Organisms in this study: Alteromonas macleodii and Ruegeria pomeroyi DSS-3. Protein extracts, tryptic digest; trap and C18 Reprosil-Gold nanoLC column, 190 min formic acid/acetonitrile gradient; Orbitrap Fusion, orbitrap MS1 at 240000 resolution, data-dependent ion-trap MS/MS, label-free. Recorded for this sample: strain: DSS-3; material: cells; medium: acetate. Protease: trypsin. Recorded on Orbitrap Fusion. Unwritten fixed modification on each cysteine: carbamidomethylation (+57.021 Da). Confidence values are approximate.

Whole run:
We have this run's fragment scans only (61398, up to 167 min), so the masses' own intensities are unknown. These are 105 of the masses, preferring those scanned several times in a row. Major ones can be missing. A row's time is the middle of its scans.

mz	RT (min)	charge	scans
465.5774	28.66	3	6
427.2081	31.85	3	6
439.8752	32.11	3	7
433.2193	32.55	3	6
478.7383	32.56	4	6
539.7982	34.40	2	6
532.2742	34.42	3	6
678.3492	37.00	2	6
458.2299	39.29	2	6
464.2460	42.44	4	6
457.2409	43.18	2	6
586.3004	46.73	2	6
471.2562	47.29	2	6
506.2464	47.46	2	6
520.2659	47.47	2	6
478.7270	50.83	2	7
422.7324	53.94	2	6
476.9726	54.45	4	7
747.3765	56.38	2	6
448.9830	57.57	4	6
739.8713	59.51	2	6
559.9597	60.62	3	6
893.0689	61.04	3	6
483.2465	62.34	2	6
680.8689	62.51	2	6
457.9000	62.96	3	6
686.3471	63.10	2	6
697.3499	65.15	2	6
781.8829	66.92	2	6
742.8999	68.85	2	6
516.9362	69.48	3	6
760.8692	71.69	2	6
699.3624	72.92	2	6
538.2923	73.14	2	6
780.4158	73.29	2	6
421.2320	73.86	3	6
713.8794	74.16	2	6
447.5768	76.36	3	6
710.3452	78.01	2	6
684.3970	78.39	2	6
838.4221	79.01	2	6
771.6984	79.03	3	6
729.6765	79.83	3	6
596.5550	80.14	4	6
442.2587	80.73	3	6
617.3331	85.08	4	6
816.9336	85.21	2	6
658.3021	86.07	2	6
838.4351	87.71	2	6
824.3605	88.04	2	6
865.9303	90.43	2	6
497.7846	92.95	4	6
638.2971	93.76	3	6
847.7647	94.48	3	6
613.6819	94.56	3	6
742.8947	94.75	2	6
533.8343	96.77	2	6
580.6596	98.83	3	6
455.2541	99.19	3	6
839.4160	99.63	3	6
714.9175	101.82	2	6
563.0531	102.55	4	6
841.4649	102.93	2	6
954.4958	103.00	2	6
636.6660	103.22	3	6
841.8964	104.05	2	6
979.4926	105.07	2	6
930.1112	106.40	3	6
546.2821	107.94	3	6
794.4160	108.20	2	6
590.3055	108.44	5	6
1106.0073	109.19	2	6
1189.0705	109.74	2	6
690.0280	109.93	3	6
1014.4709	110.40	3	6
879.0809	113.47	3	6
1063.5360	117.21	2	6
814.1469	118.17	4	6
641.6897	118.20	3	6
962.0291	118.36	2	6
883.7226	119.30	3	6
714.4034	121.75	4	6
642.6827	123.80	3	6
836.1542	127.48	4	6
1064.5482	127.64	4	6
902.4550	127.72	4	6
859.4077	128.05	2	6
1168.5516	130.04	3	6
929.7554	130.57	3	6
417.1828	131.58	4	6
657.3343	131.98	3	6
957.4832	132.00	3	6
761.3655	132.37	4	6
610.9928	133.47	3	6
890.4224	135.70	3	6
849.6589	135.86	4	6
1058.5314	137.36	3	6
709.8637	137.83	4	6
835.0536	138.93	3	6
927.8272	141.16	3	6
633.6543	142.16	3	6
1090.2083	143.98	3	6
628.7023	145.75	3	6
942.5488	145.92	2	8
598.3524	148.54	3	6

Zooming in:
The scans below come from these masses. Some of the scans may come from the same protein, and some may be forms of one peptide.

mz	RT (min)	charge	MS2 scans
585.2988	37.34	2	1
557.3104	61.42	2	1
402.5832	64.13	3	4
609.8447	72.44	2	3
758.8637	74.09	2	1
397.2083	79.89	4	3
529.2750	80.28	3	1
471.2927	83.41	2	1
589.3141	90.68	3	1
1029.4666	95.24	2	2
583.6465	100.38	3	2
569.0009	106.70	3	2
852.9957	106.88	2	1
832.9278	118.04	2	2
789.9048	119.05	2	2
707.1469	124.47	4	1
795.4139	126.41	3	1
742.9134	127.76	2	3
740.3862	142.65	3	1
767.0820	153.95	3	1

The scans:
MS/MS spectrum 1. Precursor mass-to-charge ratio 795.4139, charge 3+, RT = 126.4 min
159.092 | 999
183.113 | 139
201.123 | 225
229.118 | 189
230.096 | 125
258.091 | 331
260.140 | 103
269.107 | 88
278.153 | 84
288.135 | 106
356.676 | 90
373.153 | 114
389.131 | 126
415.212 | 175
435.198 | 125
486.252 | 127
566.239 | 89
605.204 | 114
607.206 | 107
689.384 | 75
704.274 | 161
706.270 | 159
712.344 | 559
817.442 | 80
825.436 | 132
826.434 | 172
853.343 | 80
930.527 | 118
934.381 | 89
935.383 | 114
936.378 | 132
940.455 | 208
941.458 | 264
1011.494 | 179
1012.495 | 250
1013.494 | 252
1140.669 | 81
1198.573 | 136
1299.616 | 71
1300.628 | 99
Plausible peptides:
* FTPHPGGFANSVELIQALAETGK	60%
Source protein: Methylenetetrahydrofolate reductase (metF, Q5LP36), if the peptide is right
Fragment ions: 689.384: y7 | 817.442: y8 | 930.527: y9

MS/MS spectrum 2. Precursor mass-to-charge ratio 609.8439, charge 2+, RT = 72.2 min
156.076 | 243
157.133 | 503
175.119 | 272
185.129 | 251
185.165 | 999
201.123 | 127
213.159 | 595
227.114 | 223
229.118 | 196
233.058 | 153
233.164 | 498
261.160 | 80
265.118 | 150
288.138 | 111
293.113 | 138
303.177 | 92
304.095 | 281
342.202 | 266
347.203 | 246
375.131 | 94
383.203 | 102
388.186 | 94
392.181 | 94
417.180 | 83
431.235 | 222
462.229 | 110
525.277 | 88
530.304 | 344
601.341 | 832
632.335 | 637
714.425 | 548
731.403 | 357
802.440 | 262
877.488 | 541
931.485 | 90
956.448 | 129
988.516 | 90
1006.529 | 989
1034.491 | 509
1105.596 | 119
Plausible peptides:
* IVEYLAVQQR	99%
Source protein: Lon protease (lon, Q5LQ83)
Fragment ions: 175.119: y1 | 303.177: y2 | 431.235: y3 | 530.304: y4 | 601.341: y5 | 714.425: y6 | 877.488: y7 | 1006.529: y8 | 1105.596: y9 | 213.159: b2 | 342.202: b3 | 988.516: y8-H2O | 185.165: a2 | 157.133: internal-LA-CO | 185.129: internal-LA | 201.123: internal-VE-CO | 229.118: internal-VE | 265.118: internal-EY-CO | 293.113: internal-EY | 392.181: internal-VEY

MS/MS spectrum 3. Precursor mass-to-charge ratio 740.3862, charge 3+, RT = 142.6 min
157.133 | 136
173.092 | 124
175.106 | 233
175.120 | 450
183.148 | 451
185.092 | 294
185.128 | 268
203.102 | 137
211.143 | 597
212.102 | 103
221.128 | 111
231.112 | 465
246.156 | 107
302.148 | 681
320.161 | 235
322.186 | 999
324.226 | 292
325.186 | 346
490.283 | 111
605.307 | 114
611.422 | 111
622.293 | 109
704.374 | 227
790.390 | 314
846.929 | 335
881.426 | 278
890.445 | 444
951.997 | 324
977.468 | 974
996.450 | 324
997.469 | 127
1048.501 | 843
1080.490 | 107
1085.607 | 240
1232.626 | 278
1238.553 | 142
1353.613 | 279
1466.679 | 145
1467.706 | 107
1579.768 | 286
Plausible peptides:
* TTNPLILLDEIDKMGQDFR	99%
Source protein: Lon protease (lon, Q5LQ83)
Fragment ions: 175.120: y1 | 322.186: y2 | 622.293: y5 | 881.426: y7 | 996.450: y8 | 1353.613: y11 | 1466.679: y12 | 1579.768: y13 | 790.390: y13++ | 846.929: y14++ | 951.997: y16++ | 203.102: b2 | 185.092: b2-H2O | 175.106: a2 | 324.226: internal-PLI | 325.186: internal-NPL

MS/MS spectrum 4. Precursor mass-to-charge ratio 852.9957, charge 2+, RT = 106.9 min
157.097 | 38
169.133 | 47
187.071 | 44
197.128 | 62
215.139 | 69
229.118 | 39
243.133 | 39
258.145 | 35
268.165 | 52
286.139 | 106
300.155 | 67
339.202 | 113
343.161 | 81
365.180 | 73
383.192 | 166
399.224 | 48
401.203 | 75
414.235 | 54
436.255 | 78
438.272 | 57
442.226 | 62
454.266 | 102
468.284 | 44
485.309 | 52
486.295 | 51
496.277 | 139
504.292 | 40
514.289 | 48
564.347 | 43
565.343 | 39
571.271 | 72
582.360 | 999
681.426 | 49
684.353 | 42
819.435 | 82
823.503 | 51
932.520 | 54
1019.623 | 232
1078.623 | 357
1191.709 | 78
Plausible peptides:
* EGLTIIPVAHVSEVLK	90%
Source protein: Lon protease (lon, Q5LQ83)
Fragment ions: 1078.623: y10 | 1191.709: y11 | 187.071: b2 | 300.155: b3 | 401.203: b4 | 514.289: b5 | 383.192: b4-H2O | 496.277: b5-H2O | 486.295: a5 | 268.165: internal-PVA | 504.292: internal-PVAHV

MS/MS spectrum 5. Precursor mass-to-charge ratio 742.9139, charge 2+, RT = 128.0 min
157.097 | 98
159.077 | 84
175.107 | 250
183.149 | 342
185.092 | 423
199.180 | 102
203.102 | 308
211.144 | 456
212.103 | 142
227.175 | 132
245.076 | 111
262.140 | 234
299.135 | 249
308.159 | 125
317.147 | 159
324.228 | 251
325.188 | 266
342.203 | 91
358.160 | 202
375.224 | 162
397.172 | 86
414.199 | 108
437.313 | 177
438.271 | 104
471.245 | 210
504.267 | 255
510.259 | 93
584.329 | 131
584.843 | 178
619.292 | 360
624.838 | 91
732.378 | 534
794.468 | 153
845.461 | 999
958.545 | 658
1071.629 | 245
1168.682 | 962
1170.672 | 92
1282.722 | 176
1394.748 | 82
Compared with scan 3, this peptide measures about 734.32 Da lighter. The peaks in common include that scan's b2. Moved by the same mass, divided by the ion's charge: scan 3's y11 to 619.292 (y5 here), y13 to 845.461 (y7 here), y16++ to 584.843 (y10++ here).
Plausible peptides:
* TTNPLILLDEIDK	99%
Source protein: Lon protease (lon, Q5LQ83)
Fragment ions: 262.140: y2 | 375.224: y3 | 504.267: y4 | 619.292: y5 | 732.378: y6 | 845.461: y7 | 958.545: y8 | 1071.629: y9 | 1168.682: y10 | 584.843: y10++ | 1282.722: y11 | 203.102: b2 | 317.147: b3 | 414.199: b4 | 185.092: b2-H2O | 299.135: b3-H2O | 397.172: b4-NH3 | 510.259: b5-NH3 | 175.107: a2 | 183.149: internal-PL-CO | 199.180: internal-LI-CO | 211.144: internal-PL | 212.103: internal-NP | 227.175: internal-LI | 245.076: internal-DE | 324.228: internal-PLI | 325.188: internal-NPL | 342.203: internal-LLD | 358.160: internal-LDE | 437.313: internal-PLIL | 438.271: internal-NPLI | 471.245: internal-LLDE

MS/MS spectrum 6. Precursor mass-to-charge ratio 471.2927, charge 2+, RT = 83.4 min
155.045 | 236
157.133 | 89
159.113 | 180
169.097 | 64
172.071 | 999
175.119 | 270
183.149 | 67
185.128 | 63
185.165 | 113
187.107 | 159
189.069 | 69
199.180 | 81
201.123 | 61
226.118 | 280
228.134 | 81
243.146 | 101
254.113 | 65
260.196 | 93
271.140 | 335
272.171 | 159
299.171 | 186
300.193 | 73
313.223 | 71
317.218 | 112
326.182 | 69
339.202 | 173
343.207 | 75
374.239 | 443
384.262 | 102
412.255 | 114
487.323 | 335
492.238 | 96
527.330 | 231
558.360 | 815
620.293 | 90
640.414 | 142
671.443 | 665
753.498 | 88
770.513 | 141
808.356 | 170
Plausible peptides:
* GNVLAIGGLK	99%
Source protein: Lon protease (lon, Q5LQ83)
Fragment ions: 260.196: y2 | 317.218: y3 | 374.239: y4 | 487.323: y5 | 558.360: y6 | 671.443: y7 | 770.513: y8 | 172.071: b2 | 271.140: b3 | 300.193: y3-NH3 | 155.045: b2-NH3 | 254.113: b3-NH3 | 243.146: a3 | 157.133: internal-LA-CO | 185.128: internal-LA | 228.134: internal-IGG | 299.171: internal-AIGG
Probable co-eluting peptide: SVLIAIPAR/2 at m/z 470.30, with 175.119: y1 | 187.107: b2 | 343.207: y3 | 527.330: y5 | 640.414: y6 | 753.498: y7

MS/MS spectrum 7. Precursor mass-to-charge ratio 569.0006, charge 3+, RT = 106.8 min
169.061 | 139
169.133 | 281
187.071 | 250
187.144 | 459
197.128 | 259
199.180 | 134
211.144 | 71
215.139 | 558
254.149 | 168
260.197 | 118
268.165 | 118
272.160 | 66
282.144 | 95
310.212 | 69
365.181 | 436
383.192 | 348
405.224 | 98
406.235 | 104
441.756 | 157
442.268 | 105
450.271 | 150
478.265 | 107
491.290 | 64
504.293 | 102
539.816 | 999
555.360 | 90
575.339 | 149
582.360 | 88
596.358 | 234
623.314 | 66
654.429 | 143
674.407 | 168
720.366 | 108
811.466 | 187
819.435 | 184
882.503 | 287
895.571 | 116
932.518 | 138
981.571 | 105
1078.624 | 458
Plausible peptides:
* EGLTIIPVAHVSEVLK	99%
Source protein: Lon protease (lon, Q5LQ83)
Fragment ions: 260.197: y2 | 575.339: y5 | 674.407: y6 | 811.466: y7 | 406.235: y7++ | 882.503: y8 | 441.756: y8++ | 981.571: y9 | 491.290: y9++ | 1078.624: y10 | 539.816: y10++ | 596.358: y11++ | 187.071: b2 | 169.061: b2-H2O | 282.144: b3-H2O | 383.192: b4-H2O | 272.160: a3 | 169.133: internal-PV-CO | 187.144: internal-LT-CO | 197.128: internal-PV | 211.144: internal-IP | 215.139: internal-LT | 268.165: internal-PVA | 310.212: internal-IPV | 405.224: internal-PVAH | 504.293: internal-PVAHV

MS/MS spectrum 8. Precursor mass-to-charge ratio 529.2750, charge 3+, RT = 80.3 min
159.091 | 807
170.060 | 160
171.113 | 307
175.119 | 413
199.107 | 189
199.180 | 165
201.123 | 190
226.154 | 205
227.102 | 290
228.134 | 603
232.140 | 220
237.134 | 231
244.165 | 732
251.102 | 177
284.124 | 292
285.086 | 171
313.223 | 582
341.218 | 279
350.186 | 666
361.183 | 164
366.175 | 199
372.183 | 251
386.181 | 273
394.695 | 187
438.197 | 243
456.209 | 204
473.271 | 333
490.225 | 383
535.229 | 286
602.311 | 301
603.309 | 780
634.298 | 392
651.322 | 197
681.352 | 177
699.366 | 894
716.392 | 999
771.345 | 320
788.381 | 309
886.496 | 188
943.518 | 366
Plausible peptides:
* WDIHVHVPEGATPK	90%
Source protein: Lon protease (lon, Q5LQ83)
Fragment ions: 244.165: y2 | 473.271: y5 | 602.311: y6 | 699.366: y7 | 350.186: y7++ | 651.322: b5 | 788.381: b6 | 394.695: b6++ | 226.154: y2-H2O | 228.134: y5-H2O++ | 681.352: y7-H2O | 284.124: internal-PEG | 366.175: internal-DIH | 456.209: internal-PEGAT | 159.091: imm. W

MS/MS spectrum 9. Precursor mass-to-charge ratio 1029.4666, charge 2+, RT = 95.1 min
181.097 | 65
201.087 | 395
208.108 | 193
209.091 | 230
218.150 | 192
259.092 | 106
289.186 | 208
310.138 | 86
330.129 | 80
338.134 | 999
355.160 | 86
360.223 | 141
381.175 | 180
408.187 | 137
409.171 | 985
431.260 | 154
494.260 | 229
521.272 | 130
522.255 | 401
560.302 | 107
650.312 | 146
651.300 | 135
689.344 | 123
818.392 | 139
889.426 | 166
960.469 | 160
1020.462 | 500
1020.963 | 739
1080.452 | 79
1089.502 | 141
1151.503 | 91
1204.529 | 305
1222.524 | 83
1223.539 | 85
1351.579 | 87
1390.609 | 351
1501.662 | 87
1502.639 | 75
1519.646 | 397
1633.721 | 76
Plausible peptides:
* QPEAIEWDEAAEEEAAAAK	99%
Source protein: Lon protease (lon, Q5LQ83)
Fragment ions: 218.150: y2 | 289.186: y3 | 360.223: y4 | 431.260: y5 | 560.302: y6 | 689.344: y7 | 818.392: y8 | 889.426: y9 | 960.469: y10 | 1089.502: y11 | 1204.529: y12 | 1390.609: y13 | 1519.646: y14 | 355.160: b3 | 208.108: b2-H2O | 209.091: b2-NH3 | 338.134: b3-NH3 | 408.187: b4-H2O | 409.171: b4-NH3 | 521.272: b5-H2O | 522.255: b5-NH3 | 650.312: b6-H2O | 651.300: b6-NH3 | 1080.452: b9-H2O | 1151.503: b10-H2O | 1222.524: b11-H2O | 1351.579: b12-H2O | 1020.462: parent-H2O++ | 201.087: internal-EA | 259.092: internal-EE | 330.129: internal-AEE | 1020.963: parent-H2O++ isotope

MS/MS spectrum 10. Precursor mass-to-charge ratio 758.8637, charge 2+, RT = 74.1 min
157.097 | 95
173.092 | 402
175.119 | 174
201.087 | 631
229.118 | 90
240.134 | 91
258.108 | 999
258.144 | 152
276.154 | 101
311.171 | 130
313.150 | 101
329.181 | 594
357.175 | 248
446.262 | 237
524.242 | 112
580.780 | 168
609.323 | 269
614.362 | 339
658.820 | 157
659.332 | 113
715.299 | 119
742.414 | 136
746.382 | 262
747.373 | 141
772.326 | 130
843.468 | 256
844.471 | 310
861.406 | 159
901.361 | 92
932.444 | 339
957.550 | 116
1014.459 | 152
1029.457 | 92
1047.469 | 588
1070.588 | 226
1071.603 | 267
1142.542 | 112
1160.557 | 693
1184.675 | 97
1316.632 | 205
Plausible peptides:
* AEGVLDADHYGLEK	99%
Source protein: Lon protease (lon, Q5LQ83)
Fragment ions: 276.154: y2 | 446.262: y4 | 609.323: y5 | 746.382: y6 | 861.406: y7 | 932.444: y8 | 1047.469: y9 | 524.242: y9++ | 1160.557: y10 | 580.780: y10++ | 1316.632: y12 | 658.820: y12++ | 201.087: b2 | 258.108: b3 | 357.175: b4 | 258.144: y2-H2O | 1029.457: y9-H2O | 1142.542: y10-H2O | 173.092: a2 | 329.181: a4 | 157.097: internal-GV | 229.118: internal-LD
Probable co-eluting peptide: AATSLNLTQPAVTAR/2 at m/z 757.42, with 175.119: y1 | 614.362: y6 | 742.414: y7 | 843.468: y8 | 1070.588: y10

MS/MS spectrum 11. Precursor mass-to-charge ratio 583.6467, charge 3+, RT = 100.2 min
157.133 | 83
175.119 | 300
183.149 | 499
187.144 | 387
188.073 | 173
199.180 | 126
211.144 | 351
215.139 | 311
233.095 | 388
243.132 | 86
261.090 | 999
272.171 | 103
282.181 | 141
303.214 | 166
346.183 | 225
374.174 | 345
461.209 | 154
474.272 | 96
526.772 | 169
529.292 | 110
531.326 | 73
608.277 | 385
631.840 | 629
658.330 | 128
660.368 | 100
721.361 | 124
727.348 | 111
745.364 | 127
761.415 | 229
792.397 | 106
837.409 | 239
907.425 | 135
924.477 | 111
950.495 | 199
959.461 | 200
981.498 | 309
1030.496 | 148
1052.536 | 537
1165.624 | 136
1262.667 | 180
Plausible peptides:
* MEIIPLAGYTEVEKR	99%
Source protein: Lon protease (lon, Q5LQ83)
Fragment ions: 175.119: y1 | 303.214: y2 | 531.326: y4 | 660.368: y5 | 761.415: y6 | 924.477: y7 | 981.498: y8 | 1052.536: y9 | 526.772: y9++ | 1165.624: y10 | 1262.667: y11 | 631.840: y11++ | 261.090: b2 | 374.174: b3 | 233.095: a2 | 346.183: a3 | 183.149: internal-IP-CO | 211.144: internal-IP | 215.139: internal-EI-CO | 243.132: internal-EI | 282.181: internal-PLA
Probable co-eluting peptide: RMLQESVDALFDNGR/3 at m/z 584.29, with 461.209: y4 | 529.292: b4 | 608.277: y5 | 658.330: b5 | 721.361: y6 | 745.364: b6 | 792.397: y7 | 907.425: y8 | 959.461: b8 | 1030.496: b9

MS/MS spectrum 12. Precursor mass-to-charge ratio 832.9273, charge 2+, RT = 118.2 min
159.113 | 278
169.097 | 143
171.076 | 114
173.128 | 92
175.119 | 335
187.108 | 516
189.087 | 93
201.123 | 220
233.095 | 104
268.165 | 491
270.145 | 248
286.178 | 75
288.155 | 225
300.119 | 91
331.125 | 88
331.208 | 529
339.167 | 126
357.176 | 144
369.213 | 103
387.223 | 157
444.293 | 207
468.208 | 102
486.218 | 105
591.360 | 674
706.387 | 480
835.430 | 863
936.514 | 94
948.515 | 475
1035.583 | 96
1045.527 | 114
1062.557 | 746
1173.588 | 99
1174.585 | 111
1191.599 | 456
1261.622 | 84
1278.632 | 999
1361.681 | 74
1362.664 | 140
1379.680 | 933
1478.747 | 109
Plausible peptides:
* VSVTSENLEDFLGVR	99%
Source protein: Lon protease (lon, Q5LQ83)
Fragment ions: 175.119: y1 | 331.208: y3 | 444.293: y4 | 591.360: y5 | 706.387: y6 | 835.430: y7 | 948.515: y8 | 1062.557: y9 | 1191.599: y10 | 1278.632: y11 | 1379.680: y12 | 1478.747: y13 | 187.108: b2 | 286.178: b3 | 387.223: b4 | 1045.527: y9-NH3 | 1173.588: y10-H2O | 1361.681: y12-H2O | 1362.664: y12-NH3 | 169.097: b2-H2O | 268.165: b3-H2O | 369.213: b4-H2O | 159.113: a2 | 171.076: internal-TS-H2O | 173.128: internal-VT-CO | 189.087: internal-TS | 201.123: internal-VT | 270.145: internal-SVT-H2O | 288.155: internal-SVT | 331.125: internal-SEN | 339.167: internal-ENL-H2O | 357.176: internal-ENL | 486.218: internal-ENLE | 1174.585: y10-H2O isotope

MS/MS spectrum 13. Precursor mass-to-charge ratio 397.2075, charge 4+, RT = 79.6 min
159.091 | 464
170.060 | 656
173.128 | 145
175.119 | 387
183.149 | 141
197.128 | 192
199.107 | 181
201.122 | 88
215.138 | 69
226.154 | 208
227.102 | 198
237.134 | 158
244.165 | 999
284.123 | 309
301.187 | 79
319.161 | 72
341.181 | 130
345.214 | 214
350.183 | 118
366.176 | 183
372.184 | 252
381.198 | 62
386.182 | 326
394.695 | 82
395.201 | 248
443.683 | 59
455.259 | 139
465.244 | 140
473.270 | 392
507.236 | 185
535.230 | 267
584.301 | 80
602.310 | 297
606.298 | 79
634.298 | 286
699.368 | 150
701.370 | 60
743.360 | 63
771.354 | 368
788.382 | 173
Same neutral mass as scan 8, at another charge. The peaks in common include that scan's b6, b6++, y2, y5, y6, y7 and y7++.
Plausible peptides:
* WDIHVHVPEGATPK	90%
Source protein: Lon protease (lon, Q5LQ83)
Fragment ions: 244.165: y2 | 345.214: y3 | 473.270: y5 | 602.310: y6 | 699.368: y7 | 350.183: y7++ | 788.382: b6 | 394.695: b6++ | 226.154: y2-H2O | 455.259: y5-H2O | 584.301: y6-H2O | 341.181: y7-H2O++ | 284.123: internal-PEG | 366.176: internal-DIH | 465.244: internal-DIHV | 159.091: imm. W

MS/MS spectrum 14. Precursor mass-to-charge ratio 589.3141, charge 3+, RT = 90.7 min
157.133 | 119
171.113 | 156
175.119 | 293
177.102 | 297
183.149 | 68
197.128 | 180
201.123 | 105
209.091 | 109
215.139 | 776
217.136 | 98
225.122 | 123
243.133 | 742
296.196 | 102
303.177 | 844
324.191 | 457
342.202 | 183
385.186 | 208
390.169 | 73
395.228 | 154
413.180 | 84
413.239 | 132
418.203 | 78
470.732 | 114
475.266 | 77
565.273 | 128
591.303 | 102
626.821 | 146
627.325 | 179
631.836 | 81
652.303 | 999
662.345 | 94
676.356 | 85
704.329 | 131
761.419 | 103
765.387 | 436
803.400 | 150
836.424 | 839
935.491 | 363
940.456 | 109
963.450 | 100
Plausible peptides: unassigned

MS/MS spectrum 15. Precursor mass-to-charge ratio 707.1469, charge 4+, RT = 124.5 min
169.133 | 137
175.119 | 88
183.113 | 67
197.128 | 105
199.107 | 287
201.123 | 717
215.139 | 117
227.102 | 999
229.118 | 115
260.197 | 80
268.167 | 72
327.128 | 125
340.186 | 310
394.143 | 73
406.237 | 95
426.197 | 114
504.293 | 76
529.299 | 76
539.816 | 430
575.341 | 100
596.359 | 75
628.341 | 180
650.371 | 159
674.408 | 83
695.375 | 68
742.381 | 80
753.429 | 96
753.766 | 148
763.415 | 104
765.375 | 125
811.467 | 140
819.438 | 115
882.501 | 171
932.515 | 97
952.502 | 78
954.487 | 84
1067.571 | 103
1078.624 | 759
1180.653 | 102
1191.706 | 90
Compared with scan 7, the neutral mass is about 1120.58 Da heavier. Shared peaks include scan 7's y5, y6, y7, y7++, y8, y10, y10++ and y11++.
Plausible peptides:
* DLPEIPDNVKEGLTIIPVAHVSEVLK	90%
Source protein: Lon protease (lon, Q5LQ83)
Fragment ions: 260.197: y2 | 575.341: y5 | 674.408: y6 | 811.467: y7 | 406.237: y7++ | 882.501: y8 | 1078.624: y10 | 539.816: y10++ | 1191.706: y11 | 596.359: y11++ | 753.429: y21+++ | 229.118: b2 | 1067.571: b20-H2O++ | 201.123: a2 | 169.133: internal-PV-CO | 197.128: internal-PV | 199.107: internal-PE-CO | 215.139: internal-LT | 227.102: internal-PE | 268.167: internal-PVA | 327.128: internal-PDN | 340.186: internal-LPE | 426.197: internal-PDNV | 504.293: internal-PVAHV | 753.766: y21+++ isotope

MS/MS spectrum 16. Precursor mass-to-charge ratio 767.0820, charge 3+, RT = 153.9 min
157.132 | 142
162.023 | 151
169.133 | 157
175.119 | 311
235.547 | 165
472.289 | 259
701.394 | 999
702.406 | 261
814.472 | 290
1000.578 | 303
Plausible peptides:
* DGPSAGIAMVTSIVSVLTQTPVR	60%
Source protein: Lon protease (lon, Q5LQ83), if the peptide is right
Fragment ions: 175.119: y1 | 472.289: y4 | 701.394: y6 | 814.472: y7 | 1000.578: y9

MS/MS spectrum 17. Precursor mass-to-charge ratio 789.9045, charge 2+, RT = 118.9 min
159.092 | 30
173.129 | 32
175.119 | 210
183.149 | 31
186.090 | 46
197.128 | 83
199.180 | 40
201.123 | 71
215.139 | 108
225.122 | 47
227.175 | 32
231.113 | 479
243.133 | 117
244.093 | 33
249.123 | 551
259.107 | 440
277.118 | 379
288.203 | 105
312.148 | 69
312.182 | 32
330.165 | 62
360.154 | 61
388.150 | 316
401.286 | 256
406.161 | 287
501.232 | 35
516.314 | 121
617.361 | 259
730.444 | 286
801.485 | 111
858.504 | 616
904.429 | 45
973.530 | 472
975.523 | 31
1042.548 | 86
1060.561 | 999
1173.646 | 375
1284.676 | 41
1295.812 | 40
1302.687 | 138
Plausible peptides:
* EFELSDGALTDIIR	99%
Source protein: Lon protease (lon, Q5LQ83)
Fragment ions: 175.119: y1 | 288.203: y2 | 401.286: y3 | 516.314: y4 | 617.361: y5 | 730.444: y6 | 801.485: y7 | 858.504: y8 | 973.530: y9 | 1060.561: y10 | 1173.646: y11 | 1302.687: y12 | 277.118: b2 | 406.161: b3 | 1042.548: y10-H2O | 1284.676: y12-H2O | 259.107: b2-H2O | 388.150: b3-H2O | 501.232: b4-H2O | 249.123: a2 | 173.129: internal-LS-CO | 197.128: internal-LT-H2O | 199.180: internal-II-CO | 201.123: internal-LS | 215.139: internal-LT | 225.122: internal-EL-H2O | 227.175: internal-II | 243.133: internal-EL | 244.093: internal-DGA | 330.165: internal-ELS

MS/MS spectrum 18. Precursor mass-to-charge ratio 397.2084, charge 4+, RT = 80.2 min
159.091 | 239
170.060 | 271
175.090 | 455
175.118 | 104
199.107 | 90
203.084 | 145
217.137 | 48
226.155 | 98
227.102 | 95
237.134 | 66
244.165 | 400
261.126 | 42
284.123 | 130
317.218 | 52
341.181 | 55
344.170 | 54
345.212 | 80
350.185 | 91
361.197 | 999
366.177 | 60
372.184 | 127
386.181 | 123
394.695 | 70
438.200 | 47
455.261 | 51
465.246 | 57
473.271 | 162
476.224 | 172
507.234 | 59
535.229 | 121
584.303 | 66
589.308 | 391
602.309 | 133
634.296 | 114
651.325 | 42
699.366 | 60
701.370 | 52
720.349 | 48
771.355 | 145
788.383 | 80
The same neutral mass as scan 8, in a different charge state and at about the same time. The peaks in common include that scan's b5, b6, b6++, y2, y5, y6, y7 and y7++.
Plausible peptides:
* WDIHVHVPEGATPK	99%
Source protein: Lon protease (lon, Q5LQ83)
Fragment ions: 244.165: y2 | 345.212: y3 | 473.271: y5 | 602.309: y6 | 699.366: y7 | 350.185: y7++ | 651.325: b5 | 788.383: b6 | 394.695: b6++ | 720.349: b13++ | 226.155: y2-H2O | 455.261: y5-H2O | 584.303: y6-H2O | 341.181: y7-H2O++ | 284.123: internal-PEG | 366.177: internal-DIH | 465.246: internal-DIHV | 159.091: imm. W

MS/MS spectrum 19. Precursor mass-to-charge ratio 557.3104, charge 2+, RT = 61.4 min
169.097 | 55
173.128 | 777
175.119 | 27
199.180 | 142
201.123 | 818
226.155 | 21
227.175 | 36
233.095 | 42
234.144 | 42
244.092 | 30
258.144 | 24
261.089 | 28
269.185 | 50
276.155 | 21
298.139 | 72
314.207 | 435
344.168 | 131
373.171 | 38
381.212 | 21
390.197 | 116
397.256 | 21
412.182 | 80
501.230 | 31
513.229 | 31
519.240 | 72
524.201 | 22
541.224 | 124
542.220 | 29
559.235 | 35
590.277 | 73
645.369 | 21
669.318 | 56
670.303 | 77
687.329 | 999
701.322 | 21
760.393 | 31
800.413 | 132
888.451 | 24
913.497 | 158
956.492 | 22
Plausible peptides:
* TVLIPAENEK	99%
Source protein: Lon protease (lon, Q5LQ83)
Fragment ions: 276.155: y2 | 390.197: y3 | 519.240: y4 | 590.277: y5 | 687.329: y6 | 344.168: y6++ | 800.413: y7 | 913.497: y8 | 201.123: b2 | 314.207: b3 | 258.144: y2-H2O | 373.171: y3-NH3 | 501.230: y4-H2O | 669.318: y6-H2O | 670.303: y6-NH3 | 173.128: a2 | 169.097: internal-PA | 199.180: internal-LI-CO | 227.175: internal-LI | 244.092: internal-EN | 298.139: internal-PAE | 412.182: internal-PAEN | 541.224: internal-PAENE

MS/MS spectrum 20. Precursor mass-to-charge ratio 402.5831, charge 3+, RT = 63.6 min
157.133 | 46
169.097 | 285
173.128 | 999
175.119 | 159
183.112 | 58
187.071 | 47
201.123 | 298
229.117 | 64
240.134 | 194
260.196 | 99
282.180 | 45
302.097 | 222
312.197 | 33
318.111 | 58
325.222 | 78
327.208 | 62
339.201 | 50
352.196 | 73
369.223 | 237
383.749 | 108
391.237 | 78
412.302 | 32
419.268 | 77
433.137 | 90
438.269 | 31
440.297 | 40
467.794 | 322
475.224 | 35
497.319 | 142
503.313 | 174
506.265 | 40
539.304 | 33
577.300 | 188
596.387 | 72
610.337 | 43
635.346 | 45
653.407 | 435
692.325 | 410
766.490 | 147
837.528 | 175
Plausible peptides:
* SIAPAIGVKPPR	99%
Source protein: Lon protease (lon, Q5LQ83)
Fragment ions: 175.119: y1 | 369.223: y3 | 497.319: y4 | 596.387: y5 | 653.407: y6 | 327.208: y6++ | 766.490: y7 | 383.749: y7++ | 312.197: y9+++ | 503.313: y10++ | 201.123: b2 | 467.794: b10++ | 352.196: y3-NH3 | 183.112: b2-H2O | 173.128: a2 | 169.097: internal-AP | 240.134: internal-APA | 282.180: internal-IAP | 325.222: internal-VKP | 339.201: internal-PAIG | 438.269: internal-PAIGV
Probable co-eluting peptide: IDADMLK/2 at m/z 403.21, with 229.117: b2 | 260.196: y2 | 391.237: y3 | 506.265: y4 | 577.300: y5 | 692.325: y6

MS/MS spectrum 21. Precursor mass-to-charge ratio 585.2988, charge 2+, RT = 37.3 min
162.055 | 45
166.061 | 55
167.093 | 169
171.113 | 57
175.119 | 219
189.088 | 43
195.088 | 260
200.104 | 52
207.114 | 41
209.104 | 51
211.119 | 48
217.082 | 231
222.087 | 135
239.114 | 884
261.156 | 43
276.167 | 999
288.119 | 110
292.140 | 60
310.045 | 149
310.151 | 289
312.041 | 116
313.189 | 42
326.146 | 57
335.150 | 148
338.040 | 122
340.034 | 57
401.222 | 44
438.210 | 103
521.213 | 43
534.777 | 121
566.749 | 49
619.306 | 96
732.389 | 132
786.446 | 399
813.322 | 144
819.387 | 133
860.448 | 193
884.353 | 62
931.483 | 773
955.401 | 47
Plausible peptides:
* THAQLVEDTR	99%
Source protein: DUF302 domain-containing protein (SPO2884, Q5LPG4)
Fragment ions: 175.119: y1 | 276.167: y2 | 619.306: y5 | 732.389: y6 | 860.448: y7 | 931.483: y8 | 534.777: y9++ | 239.114: b2 | 310.151: b3 | 438.210: b4 | 292.140: b3-H2O | 211.119: a2 | 189.088: internal-DT-CO | 200.104: internal-AQ | 209.104: internal-HA | 217.082: internal-DT | 313.189: internal-AQL

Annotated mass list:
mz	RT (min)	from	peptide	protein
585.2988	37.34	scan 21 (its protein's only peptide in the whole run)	THAQLVEDTR	DUF302 domain-containing protein (Q5LPG4) (rests on one peptide)
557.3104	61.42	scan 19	TVLIPAENEK	lon
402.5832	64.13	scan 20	SIAPAIGVKPPR	lon
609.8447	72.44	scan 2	IVEYLAVQQR	lon
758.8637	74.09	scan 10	AEGVLDADHYGLEK	lon
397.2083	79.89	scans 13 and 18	WDIHVHVPEGATPK	lon
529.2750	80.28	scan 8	WDIHVHVPEGATPK	lon
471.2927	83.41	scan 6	GNVLAIGGLK	lon
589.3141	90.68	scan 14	unknown	-
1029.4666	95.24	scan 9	QPEAIEWDEAAEEEAAAAK	lon
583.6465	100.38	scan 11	MEIIPLAGYTEVEKR	lon
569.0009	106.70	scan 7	EGLTIIPVAHVSEVLK	lon
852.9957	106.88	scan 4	EGLTIIPVAHVSEVLK	lon
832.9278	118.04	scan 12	VSVTSENLEDFLGVR	lon
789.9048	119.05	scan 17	EFELSDGALTDIIR	lon
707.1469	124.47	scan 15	DLPEIPDNVKEGLTIIPVAHVSEVLK	lon
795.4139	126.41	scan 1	FTPHPGGFANSVELIQALAETGK (uncertain)	metF, if the peptide is right
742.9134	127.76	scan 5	TTNPLILLDEIDK	lon
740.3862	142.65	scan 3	TTNPLILLDEIDKMGQDFR	lon
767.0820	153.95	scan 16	DGPSAGIAMVTSIVSVLTQTPVR (uncertain)	lon, if the peptide is right

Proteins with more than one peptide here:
- Scans 2, 3, 4, 5, 6, 7, 8, 9, 10, 11, 12, 13, 15, 17, 18, 19 and 20: 14 peptides of Lon protease (lon, Q5LQ83). These scans cover residues 314-327, 332-341, 413-431, 483-497, 518-531, 565-579, 644-655, 659-672, 708-717, 730-765 and 771-789 of its 803 residues. Scan 16 may belong here too.